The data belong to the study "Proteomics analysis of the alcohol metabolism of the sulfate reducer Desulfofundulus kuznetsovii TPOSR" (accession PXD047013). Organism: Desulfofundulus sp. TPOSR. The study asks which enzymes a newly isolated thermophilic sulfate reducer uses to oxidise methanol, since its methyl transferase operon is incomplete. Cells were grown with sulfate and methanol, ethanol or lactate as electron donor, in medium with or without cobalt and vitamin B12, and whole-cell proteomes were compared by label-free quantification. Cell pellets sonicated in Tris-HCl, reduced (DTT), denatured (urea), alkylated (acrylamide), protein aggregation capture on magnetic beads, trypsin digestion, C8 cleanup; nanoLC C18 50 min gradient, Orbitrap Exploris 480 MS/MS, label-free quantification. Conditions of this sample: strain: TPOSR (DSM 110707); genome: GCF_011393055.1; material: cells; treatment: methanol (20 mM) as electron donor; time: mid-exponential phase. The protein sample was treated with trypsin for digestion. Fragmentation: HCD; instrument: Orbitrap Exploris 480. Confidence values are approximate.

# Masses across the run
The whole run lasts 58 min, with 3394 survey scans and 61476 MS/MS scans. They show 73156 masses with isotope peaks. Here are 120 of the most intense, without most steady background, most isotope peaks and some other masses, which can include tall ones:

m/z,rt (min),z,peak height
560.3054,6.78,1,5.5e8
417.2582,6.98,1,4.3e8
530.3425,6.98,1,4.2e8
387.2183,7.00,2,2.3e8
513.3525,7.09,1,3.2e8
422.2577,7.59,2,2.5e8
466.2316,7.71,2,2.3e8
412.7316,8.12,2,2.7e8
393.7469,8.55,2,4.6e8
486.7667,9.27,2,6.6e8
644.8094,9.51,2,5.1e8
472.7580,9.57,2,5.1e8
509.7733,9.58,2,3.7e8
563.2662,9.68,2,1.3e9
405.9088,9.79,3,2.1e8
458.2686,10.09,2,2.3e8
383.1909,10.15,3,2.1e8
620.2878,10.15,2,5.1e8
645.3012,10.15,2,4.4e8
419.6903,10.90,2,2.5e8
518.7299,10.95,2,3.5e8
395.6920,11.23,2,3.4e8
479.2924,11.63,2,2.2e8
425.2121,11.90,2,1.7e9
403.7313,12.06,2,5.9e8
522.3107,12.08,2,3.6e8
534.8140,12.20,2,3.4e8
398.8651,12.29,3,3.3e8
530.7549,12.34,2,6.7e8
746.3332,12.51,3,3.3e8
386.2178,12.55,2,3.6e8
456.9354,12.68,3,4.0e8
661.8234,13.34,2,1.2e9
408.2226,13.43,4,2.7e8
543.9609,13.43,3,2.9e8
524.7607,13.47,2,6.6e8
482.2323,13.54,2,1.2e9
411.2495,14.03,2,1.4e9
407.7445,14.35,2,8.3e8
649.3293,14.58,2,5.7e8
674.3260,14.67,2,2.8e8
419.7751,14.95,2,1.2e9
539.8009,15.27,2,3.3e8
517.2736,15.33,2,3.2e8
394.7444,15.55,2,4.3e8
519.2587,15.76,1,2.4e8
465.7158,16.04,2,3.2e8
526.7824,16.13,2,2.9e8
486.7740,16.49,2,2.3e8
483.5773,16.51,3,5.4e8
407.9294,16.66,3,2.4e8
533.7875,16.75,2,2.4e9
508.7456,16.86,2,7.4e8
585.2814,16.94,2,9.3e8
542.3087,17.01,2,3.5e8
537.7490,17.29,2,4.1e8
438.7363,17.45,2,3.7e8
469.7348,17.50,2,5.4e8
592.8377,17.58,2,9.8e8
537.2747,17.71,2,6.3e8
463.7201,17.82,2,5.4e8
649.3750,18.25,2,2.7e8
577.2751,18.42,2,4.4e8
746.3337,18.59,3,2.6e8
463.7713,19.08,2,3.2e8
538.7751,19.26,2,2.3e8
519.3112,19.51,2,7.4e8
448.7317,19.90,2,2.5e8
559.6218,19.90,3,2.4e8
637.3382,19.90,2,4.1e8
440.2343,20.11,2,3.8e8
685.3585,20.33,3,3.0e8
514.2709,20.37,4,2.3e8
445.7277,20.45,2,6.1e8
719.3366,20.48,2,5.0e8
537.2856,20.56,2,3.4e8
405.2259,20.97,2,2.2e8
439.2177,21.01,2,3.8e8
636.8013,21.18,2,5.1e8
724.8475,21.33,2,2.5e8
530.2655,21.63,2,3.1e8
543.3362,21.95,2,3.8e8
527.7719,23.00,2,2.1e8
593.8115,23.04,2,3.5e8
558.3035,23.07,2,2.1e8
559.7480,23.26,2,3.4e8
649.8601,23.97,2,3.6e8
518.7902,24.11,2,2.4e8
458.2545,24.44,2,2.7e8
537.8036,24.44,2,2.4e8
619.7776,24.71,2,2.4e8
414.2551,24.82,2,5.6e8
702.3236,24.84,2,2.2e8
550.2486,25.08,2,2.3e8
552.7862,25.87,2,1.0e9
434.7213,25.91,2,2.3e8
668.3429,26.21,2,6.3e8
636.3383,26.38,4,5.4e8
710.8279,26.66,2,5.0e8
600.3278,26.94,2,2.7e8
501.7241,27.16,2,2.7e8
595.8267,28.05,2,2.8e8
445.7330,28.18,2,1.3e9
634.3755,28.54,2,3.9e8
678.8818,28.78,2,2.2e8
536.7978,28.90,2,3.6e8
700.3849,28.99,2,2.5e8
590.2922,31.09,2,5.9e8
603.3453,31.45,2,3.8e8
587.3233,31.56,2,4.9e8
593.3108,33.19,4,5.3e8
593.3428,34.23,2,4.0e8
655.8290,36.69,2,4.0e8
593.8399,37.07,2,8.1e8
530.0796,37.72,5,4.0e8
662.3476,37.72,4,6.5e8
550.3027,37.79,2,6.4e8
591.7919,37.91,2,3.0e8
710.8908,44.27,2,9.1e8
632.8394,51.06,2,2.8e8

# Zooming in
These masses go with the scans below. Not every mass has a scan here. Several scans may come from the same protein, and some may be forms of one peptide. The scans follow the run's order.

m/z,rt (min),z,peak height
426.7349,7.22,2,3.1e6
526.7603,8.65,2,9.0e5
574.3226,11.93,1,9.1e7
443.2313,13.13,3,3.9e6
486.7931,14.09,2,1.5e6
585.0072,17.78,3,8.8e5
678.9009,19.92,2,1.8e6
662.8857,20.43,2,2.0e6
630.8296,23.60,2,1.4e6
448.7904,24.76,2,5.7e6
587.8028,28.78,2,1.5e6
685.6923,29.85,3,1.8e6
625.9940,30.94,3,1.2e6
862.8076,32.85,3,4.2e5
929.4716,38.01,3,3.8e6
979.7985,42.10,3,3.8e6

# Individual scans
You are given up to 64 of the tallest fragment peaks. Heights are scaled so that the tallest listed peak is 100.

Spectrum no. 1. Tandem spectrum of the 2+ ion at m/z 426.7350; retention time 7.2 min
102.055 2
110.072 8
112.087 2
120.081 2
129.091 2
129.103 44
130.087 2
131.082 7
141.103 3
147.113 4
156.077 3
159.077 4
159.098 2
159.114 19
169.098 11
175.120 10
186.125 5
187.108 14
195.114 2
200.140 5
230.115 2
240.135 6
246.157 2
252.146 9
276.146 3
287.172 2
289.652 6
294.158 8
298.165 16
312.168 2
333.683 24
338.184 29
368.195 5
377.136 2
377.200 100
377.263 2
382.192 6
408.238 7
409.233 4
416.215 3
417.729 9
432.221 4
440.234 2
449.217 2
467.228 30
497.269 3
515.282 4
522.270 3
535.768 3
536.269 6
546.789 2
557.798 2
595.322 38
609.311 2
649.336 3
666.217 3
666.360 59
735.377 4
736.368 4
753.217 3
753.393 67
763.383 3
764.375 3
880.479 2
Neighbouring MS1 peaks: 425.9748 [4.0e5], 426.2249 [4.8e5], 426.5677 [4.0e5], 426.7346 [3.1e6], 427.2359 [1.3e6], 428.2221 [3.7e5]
Peak identities:
- 102.055: E immonium
- 112.087: R-NH3 immonium
- 131.082: internal SA-CO
- 159.077: internal SA
- 159.114: a2
- 169.098: b2-H2O
- 175.120: y1
- 187.108: b2
- 200.140: internal AK
- 240.135: b3-H2O
- 287.172: internal SAK
- 289.652: y4-NH3^2+
- 298.165: y4^2+
- 333.683: y5^2+
- 338.184: y2
- 368.195: y6-H2O^2+
- 377.200: y6^2+
- 416.215: internal SAKE
- 417.729: precursor-H2O^2+
- 449.217: y3-H2O
- 467.228: y3
- 497.269: b5-H2O
- 515.282: b5
- 595.322: y4
- 649.336: y5-NH3
- 666.360: y5
- 735.377: y6-H2O
- 736.368: y6-NH3
- 753.393: y6
Suggested sequence: VSAKEYR
ID confidence: 99%
From: methylmalonyl-CoA mutase (SAMN02745219_00420, A0A1M6BJS7, Desulfofundulus thermosubterraneus)

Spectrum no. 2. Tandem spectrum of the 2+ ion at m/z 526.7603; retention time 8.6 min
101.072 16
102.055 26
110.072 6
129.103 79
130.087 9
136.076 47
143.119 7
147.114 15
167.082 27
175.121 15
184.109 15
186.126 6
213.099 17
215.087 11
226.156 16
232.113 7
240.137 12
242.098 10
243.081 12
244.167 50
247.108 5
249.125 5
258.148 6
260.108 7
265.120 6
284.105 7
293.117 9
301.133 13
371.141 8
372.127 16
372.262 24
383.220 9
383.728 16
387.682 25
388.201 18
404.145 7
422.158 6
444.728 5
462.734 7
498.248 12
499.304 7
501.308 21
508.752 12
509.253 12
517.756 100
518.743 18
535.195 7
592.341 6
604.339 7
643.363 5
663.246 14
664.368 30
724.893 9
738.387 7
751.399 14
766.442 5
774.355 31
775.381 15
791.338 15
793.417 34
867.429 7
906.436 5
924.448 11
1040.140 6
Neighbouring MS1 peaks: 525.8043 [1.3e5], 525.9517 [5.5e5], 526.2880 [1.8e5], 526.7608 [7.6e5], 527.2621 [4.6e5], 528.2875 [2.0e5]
Peak identities:
- 101.072: a1
- 102.055: E immonium
- 129.103: y1-H2O
- 130.087: y1-NH3
- 136.076: Y immonium
- 147.114: y1
- 226.156: y2-H2O
- 232.113: a2
- 240.137: internal EK-H2O
- 242.098: b2-H2O
- 243.081: b2-NH3
- 244.167: y2
- 258.148: internal EK
- 260.108: b2
- 265.120: internal EY-CO
- 293.117: internal EY
- 371.141: b3-H2O
- 372.127: b3-NH3
- 372.262: y3
- 388.201: y6-H2O^2+
- 404.145: internal EYE-H2O
- 422.158: internal EYE
- 462.734: y7^2+
- 501.308: y4
- 517.756: precursor-H2O^2+
- 535.195: b4-NH3
- 663.246: b5-H2O
- 664.368: y5
- 791.338: b6-H2O
- 793.417: y6
- 906.436: y7-H2O
- 924.448: y7
Suggested sequence: QMEYEKPK
ID confidence: 99%
From: methylmalonyl-CoA mutase (SAMN02745219_00420, A0A1M6BJS7, Desulfofundulus thermosubterraneus)

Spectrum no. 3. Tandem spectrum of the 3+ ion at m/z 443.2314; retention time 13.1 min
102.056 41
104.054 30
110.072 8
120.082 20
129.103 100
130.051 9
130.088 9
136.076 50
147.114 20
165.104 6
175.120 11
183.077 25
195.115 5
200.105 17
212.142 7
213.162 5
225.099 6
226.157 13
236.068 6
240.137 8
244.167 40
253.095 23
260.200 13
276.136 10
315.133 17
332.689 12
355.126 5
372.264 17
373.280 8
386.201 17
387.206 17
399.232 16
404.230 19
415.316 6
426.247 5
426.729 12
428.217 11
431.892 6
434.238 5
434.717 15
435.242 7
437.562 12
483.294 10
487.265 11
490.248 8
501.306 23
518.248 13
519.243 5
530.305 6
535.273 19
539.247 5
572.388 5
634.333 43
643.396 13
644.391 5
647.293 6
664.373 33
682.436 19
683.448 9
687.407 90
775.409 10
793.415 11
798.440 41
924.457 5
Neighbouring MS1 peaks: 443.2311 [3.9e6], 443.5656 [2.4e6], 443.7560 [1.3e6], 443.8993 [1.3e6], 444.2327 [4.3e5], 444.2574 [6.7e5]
Compared with scan 2, the neutral mass is about 275.17 Da heavier. Recurring here: scan 2's y1, y2, y3, y4, y5, y6 and y7. Shifted by that mass: that scan's b2 to 535.273 (b4 here).
Peak identities:
- 102.056: E immonium
- 104.054: M immonium
- 120.082: F immonium
- 129.103: y1-H2O
- 130.088: y1-NH3
- 136.076: Y immonium
- 147.114: y1
- 226.157: y2-H2O
- 244.167: y2
- 332.689: y5^2+
- 372.264: y3
- 387.206: b3-NH3
- 404.230: b3
- 483.294: y4-H2O
- 501.306: y4
- 518.248: b4-NH3
- 535.273: b4
- 647.293: b5-NH3
- 664.373: y5
- 775.409: y6-H2O
- 793.415: y6
- 924.457: y7
Suggested sequence: KFQMEYEKPK
ID confidence: 99%
From: methylmalonyl-CoA mutase (SAMN02745219_00420, A0A1M6BJS7, Desulfofundulus thermosubterraneus)

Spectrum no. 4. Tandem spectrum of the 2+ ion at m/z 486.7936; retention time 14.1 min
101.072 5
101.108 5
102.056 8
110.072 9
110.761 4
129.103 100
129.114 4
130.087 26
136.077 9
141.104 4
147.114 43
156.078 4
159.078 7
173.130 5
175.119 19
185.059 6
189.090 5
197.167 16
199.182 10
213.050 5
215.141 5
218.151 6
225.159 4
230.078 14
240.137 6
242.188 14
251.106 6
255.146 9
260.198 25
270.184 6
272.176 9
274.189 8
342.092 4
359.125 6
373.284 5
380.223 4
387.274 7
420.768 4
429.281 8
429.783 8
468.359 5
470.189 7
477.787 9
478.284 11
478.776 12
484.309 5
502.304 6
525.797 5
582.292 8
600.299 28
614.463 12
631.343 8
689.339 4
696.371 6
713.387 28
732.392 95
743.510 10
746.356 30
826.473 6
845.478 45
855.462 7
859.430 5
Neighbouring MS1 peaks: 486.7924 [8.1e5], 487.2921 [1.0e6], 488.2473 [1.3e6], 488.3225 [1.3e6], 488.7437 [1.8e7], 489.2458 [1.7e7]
Peak identities:
- 101.108: K immonium
- 102.056: E immonium
- 129.103: y1-H2O
- 130.087: y1-NH3
- 147.114: y1
- 213.050: b2-NH3
- 230.078: b2
- 242.188: y2-H2O
- 260.198: y2
- 342.092: b3-NH3
- 359.125: b3
- 373.284: y3
- 420.768: y7-NH3^2+
- 429.281: y7^2+
- 429.783: y7^2+ isotope
- 468.359: y4-H2O
- 470.189: b4-NH3
- 477.787: precursor-H2O^2+
- 478.284: precursor-NH3^2+
- 582.292: b5-H2O
- 600.299: b5
- 614.463: y5
- 713.387: b6
- 743.510: y6
- 826.473: b7
Suggested sequence: DNEKIILK
ID confidence: 99%
From: AbrB/MazE/SpoVT family DNA-binding domain-containing protein (GFC01_10520, A0A6N7IT97, Desulfofundulus thermobenzoicus)

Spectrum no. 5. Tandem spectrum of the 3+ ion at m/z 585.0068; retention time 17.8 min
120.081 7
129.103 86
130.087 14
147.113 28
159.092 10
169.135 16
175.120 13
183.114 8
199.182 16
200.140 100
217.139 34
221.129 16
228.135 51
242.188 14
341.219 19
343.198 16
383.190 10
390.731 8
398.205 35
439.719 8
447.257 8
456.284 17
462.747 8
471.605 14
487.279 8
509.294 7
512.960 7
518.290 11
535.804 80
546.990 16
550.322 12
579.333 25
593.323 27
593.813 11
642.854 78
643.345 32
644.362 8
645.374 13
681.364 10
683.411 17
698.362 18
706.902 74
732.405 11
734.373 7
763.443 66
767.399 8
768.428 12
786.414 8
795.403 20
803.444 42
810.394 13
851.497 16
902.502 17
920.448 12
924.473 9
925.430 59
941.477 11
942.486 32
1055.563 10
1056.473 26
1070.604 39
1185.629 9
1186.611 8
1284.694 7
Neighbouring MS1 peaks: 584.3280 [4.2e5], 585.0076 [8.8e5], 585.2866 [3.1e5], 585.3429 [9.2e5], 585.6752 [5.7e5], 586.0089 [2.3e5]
Peak identities:
- 129.103: y1-H2O
- 130.087: y1-NH3
- 147.113: y1
- 200.140: a2
- 228.135: b2
- 242.188: internal LK
- 341.219: b3
- 343.198: internal KVD
- 390.731: b7^2+
- 447.257: y4
- 456.284: internal LKVD
- 471.605: y13^3+
- 487.279: y9^2+
- 509.294: y14^3+
- 535.804: y10^2+
- 546.990: y15^3+
- 579.333: precursor-NH3^3+
- 593.323: y11^2+
- 642.854: y12^2+
- 645.374: b12-NH3^2+
- 683.411: b6
- 706.902: y13^2+
- 732.405: y6
- 763.443: y14^2+
- 768.428: b14^2+
- 786.414: y7-NH3
- 803.444: y7
- 851.497: b8
- 902.502: y8
- 1070.604: y10
- 1185.629: y11
- 1284.694: y12
Suggested sequence: NLLKVDPAVAERQTAK
ID confidence: 99%
From: methylmalonyl-CoA mutase (SAMN02745219_00420, A0A1M6BJS7, Desulfofundulus thermosubterraneus)

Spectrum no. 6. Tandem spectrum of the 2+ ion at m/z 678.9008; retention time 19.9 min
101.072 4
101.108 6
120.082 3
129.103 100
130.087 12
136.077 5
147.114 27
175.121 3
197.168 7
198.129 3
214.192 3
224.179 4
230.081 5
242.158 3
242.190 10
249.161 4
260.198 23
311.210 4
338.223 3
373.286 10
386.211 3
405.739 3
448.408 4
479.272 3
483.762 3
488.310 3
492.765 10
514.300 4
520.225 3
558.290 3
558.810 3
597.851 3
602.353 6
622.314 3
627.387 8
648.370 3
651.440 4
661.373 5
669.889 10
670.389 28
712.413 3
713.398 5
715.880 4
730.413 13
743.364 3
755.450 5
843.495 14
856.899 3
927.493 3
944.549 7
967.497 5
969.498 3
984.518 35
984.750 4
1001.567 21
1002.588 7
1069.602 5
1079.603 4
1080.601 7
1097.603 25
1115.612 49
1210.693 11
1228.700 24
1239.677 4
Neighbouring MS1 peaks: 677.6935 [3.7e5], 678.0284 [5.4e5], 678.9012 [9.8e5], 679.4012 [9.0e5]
Peak identities:
- 101.072: Q immonium
- 101.108: a1
- 129.103: y1-H2O
- 130.087: y1-NH3
- 147.114: y1
- 214.192: a2
- 224.179: b2-H2O
- 242.190: b2
- 260.198: y2
- 338.223: b3-H2O
- 373.286: y3
- 483.762: b9-H2O^2+
- 488.310: y4
- 492.765: b9^2+
- 514.300: b5
- 602.353: y5
- 627.387: b6
- 669.889: precursor-H2O^2+
- 670.389: precursor-NH3^2+
- 712.413: y6-H2O
- 713.398: y6-NH3
- 730.413: y6
- 755.450: b7
- 843.495: y7
- 944.549: y8
- 967.497: b9-NH3
- 984.518: b9
- 1001.567: y9
- 1069.602: a10
- 1079.603: b10-H2O
- 1097.603: b10
- 1115.612: y10
- 1210.693: b11
- 1228.700: y11
Suggested sequence: KLNGTIQNDILK
ID confidence: 99%
From: methylmalonyl-CoA mutase (SAMN02745219_00420, A0A1M6BJS7, Desulfofundulus thermosubterraneus)

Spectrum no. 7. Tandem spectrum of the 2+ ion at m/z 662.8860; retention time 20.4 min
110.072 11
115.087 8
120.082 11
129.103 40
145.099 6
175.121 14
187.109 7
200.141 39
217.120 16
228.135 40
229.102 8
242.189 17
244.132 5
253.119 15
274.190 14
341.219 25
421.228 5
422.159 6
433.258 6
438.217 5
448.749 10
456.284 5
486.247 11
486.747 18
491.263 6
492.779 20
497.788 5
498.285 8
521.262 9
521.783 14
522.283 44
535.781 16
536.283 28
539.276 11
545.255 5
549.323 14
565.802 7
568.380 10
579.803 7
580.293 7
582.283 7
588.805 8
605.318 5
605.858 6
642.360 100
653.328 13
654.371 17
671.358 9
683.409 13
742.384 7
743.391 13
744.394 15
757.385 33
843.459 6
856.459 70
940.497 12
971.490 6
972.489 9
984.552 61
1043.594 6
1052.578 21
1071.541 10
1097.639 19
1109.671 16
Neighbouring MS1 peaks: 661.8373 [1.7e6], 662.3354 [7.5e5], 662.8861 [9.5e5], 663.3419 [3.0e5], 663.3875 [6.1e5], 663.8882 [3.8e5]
Compared with scan 5, the neutral mass is about 428.24 Da lighter. Shared peaks include that scan's b2, b3 and b6. Shifted by that mass, divided by the ion's charge: scan 5's y10 to 642.360 (y6 here), y11 to 757.385 (y7 here), y12 to 856.459 (y8 here), y13^2+ to 492.779 (y9^2+ here), y14^2+ to 549.323 (y10^2+ here).
Peak identities:
- 175.121: y1
- 200.141: a2
- 228.135: b2
- 242.189: internal LK
- 341.219: b3
- 456.284: internal LKVD
- 492.779: y9^2+
- 549.323: y10^2+
- 568.380: b5
- 605.858: y11^2+
- 642.360: y6
- 654.371: precursor-NH3^2+
- 683.409: b6
- 757.385: y7
- 856.459: y8
- 984.552: y9
- 1097.639: y10
Suggested sequence: NLLKVDPAVAER
ID confidence: 99%
From: methylmalonyl-CoA mutase (SAMN02745219_00420, A0A1M6BJS7, Desulfofundulus thermosubterraneus)

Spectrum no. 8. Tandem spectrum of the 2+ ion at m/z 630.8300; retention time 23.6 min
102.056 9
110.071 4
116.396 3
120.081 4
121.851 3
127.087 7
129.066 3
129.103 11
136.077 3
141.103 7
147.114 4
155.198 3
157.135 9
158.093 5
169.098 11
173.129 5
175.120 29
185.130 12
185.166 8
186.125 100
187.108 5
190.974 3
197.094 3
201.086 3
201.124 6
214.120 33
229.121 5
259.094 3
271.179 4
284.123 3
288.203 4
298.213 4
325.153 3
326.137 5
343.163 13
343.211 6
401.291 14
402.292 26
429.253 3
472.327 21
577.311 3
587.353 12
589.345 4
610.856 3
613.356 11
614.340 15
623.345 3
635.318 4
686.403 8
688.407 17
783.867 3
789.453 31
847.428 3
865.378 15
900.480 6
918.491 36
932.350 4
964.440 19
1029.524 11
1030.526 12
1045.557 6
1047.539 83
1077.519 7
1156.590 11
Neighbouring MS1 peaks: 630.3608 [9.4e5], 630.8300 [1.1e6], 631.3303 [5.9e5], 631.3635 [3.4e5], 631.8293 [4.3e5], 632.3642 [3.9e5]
Peak identities:
- 102.056: E immonium
- 157.135: internal AL-CO
- 158.093: y1-NH3
- 175.120: y1
- 185.130: internal AL
- 186.125: a2
- 197.094: b2-NH3
- 201.124: internal VE-CO
- 214.120: b2
- 229.121: internal VE
- 259.094: internal EE
- 271.179: y2-NH3
- 288.203: y2
- 298.213: internal ALI
- 325.153: b3-H2O
- 326.137: b3-NH3
- 343.163: b3
- 401.291: y3
- 472.327: y4
- 587.353: y5
- 688.407: y6
- 789.453: y7
- 900.480: y8-H2O
- 918.491: y8
- 1029.524: y9-H2O
- 1030.526: y9-H2O isotope
- 1047.539: y9
Suggested sequence: NVEETTDALIR
ID confidence: 99%
From: Aldehyde ferredoxin oxidoreductase (GFC01_10200, A0A6N7IT39, Desulfofundulus thermobenzoicus)

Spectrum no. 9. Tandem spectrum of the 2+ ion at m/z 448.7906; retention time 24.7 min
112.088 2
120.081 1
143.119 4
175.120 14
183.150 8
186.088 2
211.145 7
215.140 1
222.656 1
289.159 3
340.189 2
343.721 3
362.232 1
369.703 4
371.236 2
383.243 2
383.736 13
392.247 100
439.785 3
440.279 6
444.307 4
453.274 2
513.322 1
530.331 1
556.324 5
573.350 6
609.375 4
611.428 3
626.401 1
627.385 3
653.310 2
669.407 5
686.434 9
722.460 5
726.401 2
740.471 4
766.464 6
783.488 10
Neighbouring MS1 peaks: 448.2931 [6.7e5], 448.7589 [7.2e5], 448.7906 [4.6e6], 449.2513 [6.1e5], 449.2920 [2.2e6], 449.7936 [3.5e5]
Peak identities:
- 112.088: R-NH3 immonium
- 175.120: y1
- 183.150: a2
- 211.145: b2
- 340.189: internal PIE
- 343.721: y5^2+
- 383.243: y6-H2O^2+
- 383.736: y6-NH3^2+
- 392.247: y6^2+
- 439.785: precursor-H2O^2+
- 440.279: precursor-NH3^2+
- 444.307: y3
- 453.274: b4
- 556.324: y4-NH3
- 573.350: y4
- 609.375: internal PIELR
- 669.407: y5-NH3
- 686.434: y5
- 722.460: b6
- 766.464: y6-NH3
- 783.488: y6
Suggested sequence: IPIELRR
ID confidence: 99%
From: AbrB/MazE/SpoVT family DNA-binding domain-containing protein (GFC01_10520, A0A6N7IT97, Desulfofundulus thermobenzoicus)

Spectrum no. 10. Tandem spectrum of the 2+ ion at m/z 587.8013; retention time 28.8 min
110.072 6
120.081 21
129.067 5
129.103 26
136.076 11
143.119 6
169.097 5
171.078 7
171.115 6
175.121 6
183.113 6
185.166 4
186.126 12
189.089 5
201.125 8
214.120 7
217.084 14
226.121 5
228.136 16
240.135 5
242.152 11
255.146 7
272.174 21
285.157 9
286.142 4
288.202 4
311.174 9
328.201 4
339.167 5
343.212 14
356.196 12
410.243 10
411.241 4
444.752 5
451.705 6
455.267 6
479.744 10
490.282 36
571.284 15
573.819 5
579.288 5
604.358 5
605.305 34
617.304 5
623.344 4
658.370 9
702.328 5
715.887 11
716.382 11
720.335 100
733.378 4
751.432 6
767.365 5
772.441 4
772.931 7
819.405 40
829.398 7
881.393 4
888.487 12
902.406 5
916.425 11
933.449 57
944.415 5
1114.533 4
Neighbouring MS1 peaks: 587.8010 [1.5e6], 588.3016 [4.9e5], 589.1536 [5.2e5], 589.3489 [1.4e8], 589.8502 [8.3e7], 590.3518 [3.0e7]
Peak identities:
- 120.081: F immonium
- 129.067: b2
- 143.119: internal GL-CO
- 169.097: internal AP
- 171.115: internal GL
- 175.121: y1
- 186.126: internal NV-CO
- 214.120: internal NV
- 228.136: internal LN
- 242.152: b3
- 255.146: y2-NH3
- 272.174: y2
- 285.157: internal GLN
- 328.201: a4
- 339.167: b4-NH3
- 343.212: y3
- 356.196: b4
- 455.267: b5
- 490.282: y4
- 579.288: precursor-NH3^2+
- 605.305: y5
- 702.328: y6-H2O
- 720.335: y6
- 819.405: y7
- 916.425: y8-NH3
- 933.449: y8
Suggested sequence: AGLNVDDFAPR
ID confidence: 99%
From: methylmalonyl-CoA mutase (SAMN02745219_00420, A0A1M6BJS7, Desulfofundulus thermosubterraneus)

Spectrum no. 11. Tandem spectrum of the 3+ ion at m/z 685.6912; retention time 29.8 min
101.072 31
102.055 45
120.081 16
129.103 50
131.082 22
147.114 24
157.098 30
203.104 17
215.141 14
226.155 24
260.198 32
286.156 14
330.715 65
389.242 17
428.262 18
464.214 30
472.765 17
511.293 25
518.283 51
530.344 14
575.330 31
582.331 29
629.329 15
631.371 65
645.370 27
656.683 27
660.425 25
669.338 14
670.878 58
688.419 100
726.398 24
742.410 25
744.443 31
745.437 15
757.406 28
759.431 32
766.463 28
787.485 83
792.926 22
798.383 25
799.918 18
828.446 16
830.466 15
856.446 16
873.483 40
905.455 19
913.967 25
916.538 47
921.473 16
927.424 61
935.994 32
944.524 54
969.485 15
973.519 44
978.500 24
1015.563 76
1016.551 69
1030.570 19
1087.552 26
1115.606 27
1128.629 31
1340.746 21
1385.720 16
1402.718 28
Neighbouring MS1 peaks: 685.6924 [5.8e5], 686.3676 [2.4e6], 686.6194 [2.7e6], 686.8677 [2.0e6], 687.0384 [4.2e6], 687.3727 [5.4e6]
Peak identities:
- 101.072: Q immonium
- 102.055: E immonium
- 129.103: y1-H2O
- 147.114: y1
- 157.098: a2
- 472.765: y8^2+
- 530.344: y4
- 645.370: y5
- 656.683: y20^3+
- 744.443: y6
- 757.406: y14^2+
- 792.926: y15^2+
- 798.383: b10
- 828.446: y16^2+
- 873.483: y7
- 927.424: b11
- 935.994: y19^2+
- 944.524: y8
- 1015.563: y9
Suggested sequence: SPGGTAAGAQEIAAEVDNLRK
ID confidence: 99%
From: Protease-4 (SAMN02745219_02842, A0A1M6KBX2, Desulfofundulus thermosubterraneus)

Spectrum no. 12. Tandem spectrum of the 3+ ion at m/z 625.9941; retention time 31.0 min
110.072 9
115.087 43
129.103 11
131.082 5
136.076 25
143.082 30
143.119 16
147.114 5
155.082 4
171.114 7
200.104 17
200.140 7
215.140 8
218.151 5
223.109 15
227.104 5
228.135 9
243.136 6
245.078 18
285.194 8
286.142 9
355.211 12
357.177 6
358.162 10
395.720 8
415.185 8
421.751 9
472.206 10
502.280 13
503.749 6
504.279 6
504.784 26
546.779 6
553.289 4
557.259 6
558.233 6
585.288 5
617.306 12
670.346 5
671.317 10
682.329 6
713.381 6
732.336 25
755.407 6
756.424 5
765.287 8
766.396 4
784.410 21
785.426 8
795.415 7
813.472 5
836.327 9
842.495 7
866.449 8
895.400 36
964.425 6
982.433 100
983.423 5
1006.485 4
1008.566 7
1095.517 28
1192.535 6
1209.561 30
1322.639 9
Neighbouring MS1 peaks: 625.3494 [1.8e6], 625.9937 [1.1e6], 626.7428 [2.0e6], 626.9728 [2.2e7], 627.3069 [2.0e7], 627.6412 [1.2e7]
Peak identities:
- 129.103: y1-H2O
- 147.114: y1
- 546.779: y9^2+
- 553.289: y4
- 682.329: y5
- 713.381: b7
- 795.415: y6
- 866.449: y7
Suggested sequence: KIDELGGAPEAIEFMQK
ID confidence: 85%
From: methylmalonyl-CoA mutase (SAMN02745219_00420, A0A1M6BJS7, Desulfofundulus thermosubterraneus)

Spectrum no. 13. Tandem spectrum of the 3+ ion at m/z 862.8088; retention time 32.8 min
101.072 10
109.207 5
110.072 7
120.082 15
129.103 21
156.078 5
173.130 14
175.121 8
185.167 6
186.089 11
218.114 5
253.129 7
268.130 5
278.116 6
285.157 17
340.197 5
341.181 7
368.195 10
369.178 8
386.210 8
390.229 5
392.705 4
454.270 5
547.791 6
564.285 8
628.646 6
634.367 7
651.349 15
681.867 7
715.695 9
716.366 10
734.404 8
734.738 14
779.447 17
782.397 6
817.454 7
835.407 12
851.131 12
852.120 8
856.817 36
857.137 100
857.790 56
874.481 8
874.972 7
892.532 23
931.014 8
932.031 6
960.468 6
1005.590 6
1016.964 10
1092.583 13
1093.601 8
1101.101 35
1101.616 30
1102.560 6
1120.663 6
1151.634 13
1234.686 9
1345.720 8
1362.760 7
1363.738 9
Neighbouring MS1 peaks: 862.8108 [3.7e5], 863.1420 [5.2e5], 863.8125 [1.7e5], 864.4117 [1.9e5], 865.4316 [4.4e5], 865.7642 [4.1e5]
Peak identities:
- 101.072: a1
- 175.121: y1
- 186.089: b2
- 268.130: b3-NH3
- 285.157: b3
- 368.195: b4-H2O
- 369.178: b4-NH3
- 386.210: b4
- 390.229: y6^2+
- 454.270: internal PDKL
- 547.791: b11-NH3^2+
- 651.349: y5
- 681.867: y11^2+
- 779.447: y6
- 782.397: b15-H2O^2+
- 817.454: y14^2+
- 856.817: precursor-H2O^3+
- 857.137: precursor-NH3^3+
- 874.481: y15^2+
- 892.532: y7
- 931.014: y16^2+
- 1092.583: y19-NH3^2+
- 1101.101: y19^2+
- 1120.663: y9
- 1151.634: y20^2+
- 1234.686: y10
- 1345.720: y11-NH3
- 1362.760: y11
Suggested sequence: QGVTPDKLNGTIQNDILKEYIAR
ID confidence: 99%
From: methylmalonyl-CoA mutase (SAMN02745219_00420, A0A1M6BJS7, Desulfofundulus thermosubterraneus)

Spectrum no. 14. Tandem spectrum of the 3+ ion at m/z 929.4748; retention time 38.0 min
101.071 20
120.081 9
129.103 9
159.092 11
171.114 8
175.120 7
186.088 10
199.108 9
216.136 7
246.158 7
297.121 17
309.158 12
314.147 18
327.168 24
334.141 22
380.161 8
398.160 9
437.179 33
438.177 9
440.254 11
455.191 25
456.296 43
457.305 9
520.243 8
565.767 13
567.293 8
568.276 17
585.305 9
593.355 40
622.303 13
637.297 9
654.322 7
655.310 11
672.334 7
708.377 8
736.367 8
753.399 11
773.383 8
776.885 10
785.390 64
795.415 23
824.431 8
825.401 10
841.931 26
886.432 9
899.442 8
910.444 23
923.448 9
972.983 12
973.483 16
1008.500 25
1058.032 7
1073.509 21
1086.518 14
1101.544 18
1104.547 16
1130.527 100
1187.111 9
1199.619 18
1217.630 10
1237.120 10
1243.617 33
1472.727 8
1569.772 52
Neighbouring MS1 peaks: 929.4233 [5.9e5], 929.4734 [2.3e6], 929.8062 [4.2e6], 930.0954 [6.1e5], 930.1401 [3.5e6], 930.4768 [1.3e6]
Peak identities:
- 101.071: a1
- 120.081: F immonium
- 171.114: internal GL
- 175.120: y1
- 186.088: b2
- 199.108: internal PT
- 246.158: y2
- 297.121: b3-NH3
- 309.158: internal PTQ-H2O
- 314.147: b3
- 327.168: internal PTQ
- 334.141: internal AFD
- 437.179: internal SDHP
- 440.254: internal LPTQ
- 455.191: b5-NH3
- 456.296: y4
- 565.767: y10^2+
- 567.293: b6-H2O
- 568.276: b6-NH3
- 585.305: b6
- 593.355: y5
- 622.303: y11^2+
- 654.322: b7-H2O
- 655.310: b7-NH3
- 672.334: b7
- 708.377: y6
- 753.399: b8-H2O
- 776.885: y14-NH3^2+
- 785.390: y14^2+
- 795.415: y7
- 824.431: b9-H2O
- 841.931: y15^2+
- 899.442: y16^2+
- 910.444: y8
- 972.983: y17^2+
- 973.483: y17^2+ isotope
- 1008.500: y18^2+
- 1058.032: y19^2+
- 1073.509: y9
- 1086.518: b11-H2O
- 1101.544: y20^2+
- 1104.547: b11
- 1130.527: y10
- 1199.619: b12-H2O
- 1217.630: b12
- 1237.120: y23^2+
- 1243.617: y11
- 1472.727: y13
- 1569.772: y14
Suggested sequence: QGQTGLSVAFDLPTQIGYDSDHPLAR
ID confidence: 90%
From: methylmalonyl-CoA mutase (SAMN02745219_00420, A0A1M6BJS7, Desulfofundulus thermosubterraneus)

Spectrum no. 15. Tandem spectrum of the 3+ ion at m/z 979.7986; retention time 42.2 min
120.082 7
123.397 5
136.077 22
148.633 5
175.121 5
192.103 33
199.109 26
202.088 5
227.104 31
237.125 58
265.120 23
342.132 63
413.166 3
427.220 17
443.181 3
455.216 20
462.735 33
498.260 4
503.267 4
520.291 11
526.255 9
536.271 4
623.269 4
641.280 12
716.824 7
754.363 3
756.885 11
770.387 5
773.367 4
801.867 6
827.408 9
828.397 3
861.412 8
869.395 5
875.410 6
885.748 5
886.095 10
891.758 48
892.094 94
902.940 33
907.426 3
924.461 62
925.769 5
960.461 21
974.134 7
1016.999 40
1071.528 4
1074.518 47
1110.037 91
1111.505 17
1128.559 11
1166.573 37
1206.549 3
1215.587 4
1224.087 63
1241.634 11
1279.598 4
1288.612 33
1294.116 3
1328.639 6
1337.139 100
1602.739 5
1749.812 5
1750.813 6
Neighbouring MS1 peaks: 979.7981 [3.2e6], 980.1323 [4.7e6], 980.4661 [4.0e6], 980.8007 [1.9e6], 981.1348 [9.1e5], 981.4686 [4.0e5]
Peak identities:
- 120.082: F immonium
- 136.077: Y immonium
- 175.121: y1
- 199.109: internal TP
- 227.104: internal PE
- 237.125: a2
- 265.120: b2
- 342.132: internal PED
- 443.181: internal TPED
- 455.216: internal PEDI
- 462.735: y8^2+
- 503.267: y4-NH3
- 520.291: y4
- 526.255: internal PEDIA
- 536.271: y9^2+
- 641.280: internal PEDIAD
- 756.885: y13^2+
- 770.387: y6
- 827.408: y7
- 891.758: y23^3+
- 892.094: y23^3+ isotope
- 902.940: y15^2+
- 907.426: y8-NH3
- 924.461: y8
- 960.461: y16^2+
- 974.134: precursor-NH3^3+
- 1016.999: y17^2+
- 1071.528: y9
- 1074.518: y18^2+
- 1110.037: y19^2+
- 1128.559: y10
- 1166.573: y20^2+
- 1215.587: y21-NH3^2+
- 1224.087: y21^2+
- 1241.634: y11
- 1279.598: y22-H2O^2+
- 1288.612: y22^2+
- 1328.639: y23-NH3^2+
- 1337.139: y23^2+
Suggested sequence: YTPEDIADLDYERDLGFPGSYPFTR
ID confidence: 99%
From: methylmalonyl-CoA mutase (SAMN02745219_00420, A0A1M6BJS7, Desulfofundulus thermosubterraneus)

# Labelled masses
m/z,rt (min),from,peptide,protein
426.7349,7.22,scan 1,VSAKEYR,methylmalonyl-CoA mutase (A0A1M6BJS7)
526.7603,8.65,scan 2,QMEYEKPK,methylmalonyl-CoA mutase (A0A1M6BJS7)
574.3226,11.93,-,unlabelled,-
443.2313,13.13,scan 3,KFQMEYEKPK,methylmalonyl-CoA mutase (A0A1M6BJS7)
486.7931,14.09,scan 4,DNEKIILK,AbrB/MazE/SpoVT family DNA-binding domain-containing protein (A0A6N7IT97)
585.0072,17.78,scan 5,NLLKVDPAVAERQTAK,methylmalonyl-CoA mutase (A0A1M6BJS7)
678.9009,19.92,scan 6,KLNGTIQNDILK,methylmalonyl-CoA mutase (A0A1M6BJS7)
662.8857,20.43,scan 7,NLLKVDPAVAER,methylmalonyl-CoA mutase (A0A1M6BJS7)
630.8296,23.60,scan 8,NVEETTDALIR,Aldehyde ferredoxin oxidoreductase (A0A6N7IT39)
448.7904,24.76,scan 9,IPIELRR,AbrB/MazE/SpoVT family DNA-binding domain-containing protein (A0A6N7IT97)
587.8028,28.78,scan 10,AGLNVDDFAPR,methylmalonyl-CoA mutase (A0A1M6BJS7)
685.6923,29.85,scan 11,SPGGTAAGAQEIAAEVDNLRK,Protease-4 (A0A1M6KBX2)
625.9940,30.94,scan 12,KIDELGGAPEAIEFMQK,methylmalonyl-CoA mutase (A0A1M6BJS7)
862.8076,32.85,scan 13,QGVTPDKLNGTIQNDILKEYIAR,methylmalonyl-CoA mutase (A0A1M6BJS7)
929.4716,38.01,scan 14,QGQTGLSVAFDLPTQIGYDSDHPLAR,methylmalonyl-CoA mutase (A0A1M6BJS7)
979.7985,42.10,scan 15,YTPEDIADLDYERDLGFPGSYPFTR,methylmalonyl-CoA mutase (A0A1M6BJS7)

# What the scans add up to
- Scans 1, 2, 3, 5, 6, 7, 10, 12, 13, 14 and 15: 11 peptides of methylmalonyl-CoA mutase (SAMN02745219_00420, A0A1M6BJS7, Desulfofundulus thermosubterraneus). These scans cover residues 12-18, 47-71, 107-132, 184-206, 272-282, 426-442 and 467-492 of its 556 residues.
- Scans 4 and 9: 2 peptides of AbrB/MazE/SpoVT family DNA-binding domain-containing protein (GFC01_10520, A0A6N7IT97, Desulfofundulus thermobenzoicus). These scans cover residues 18-24 and 39-46 of its 84 residues.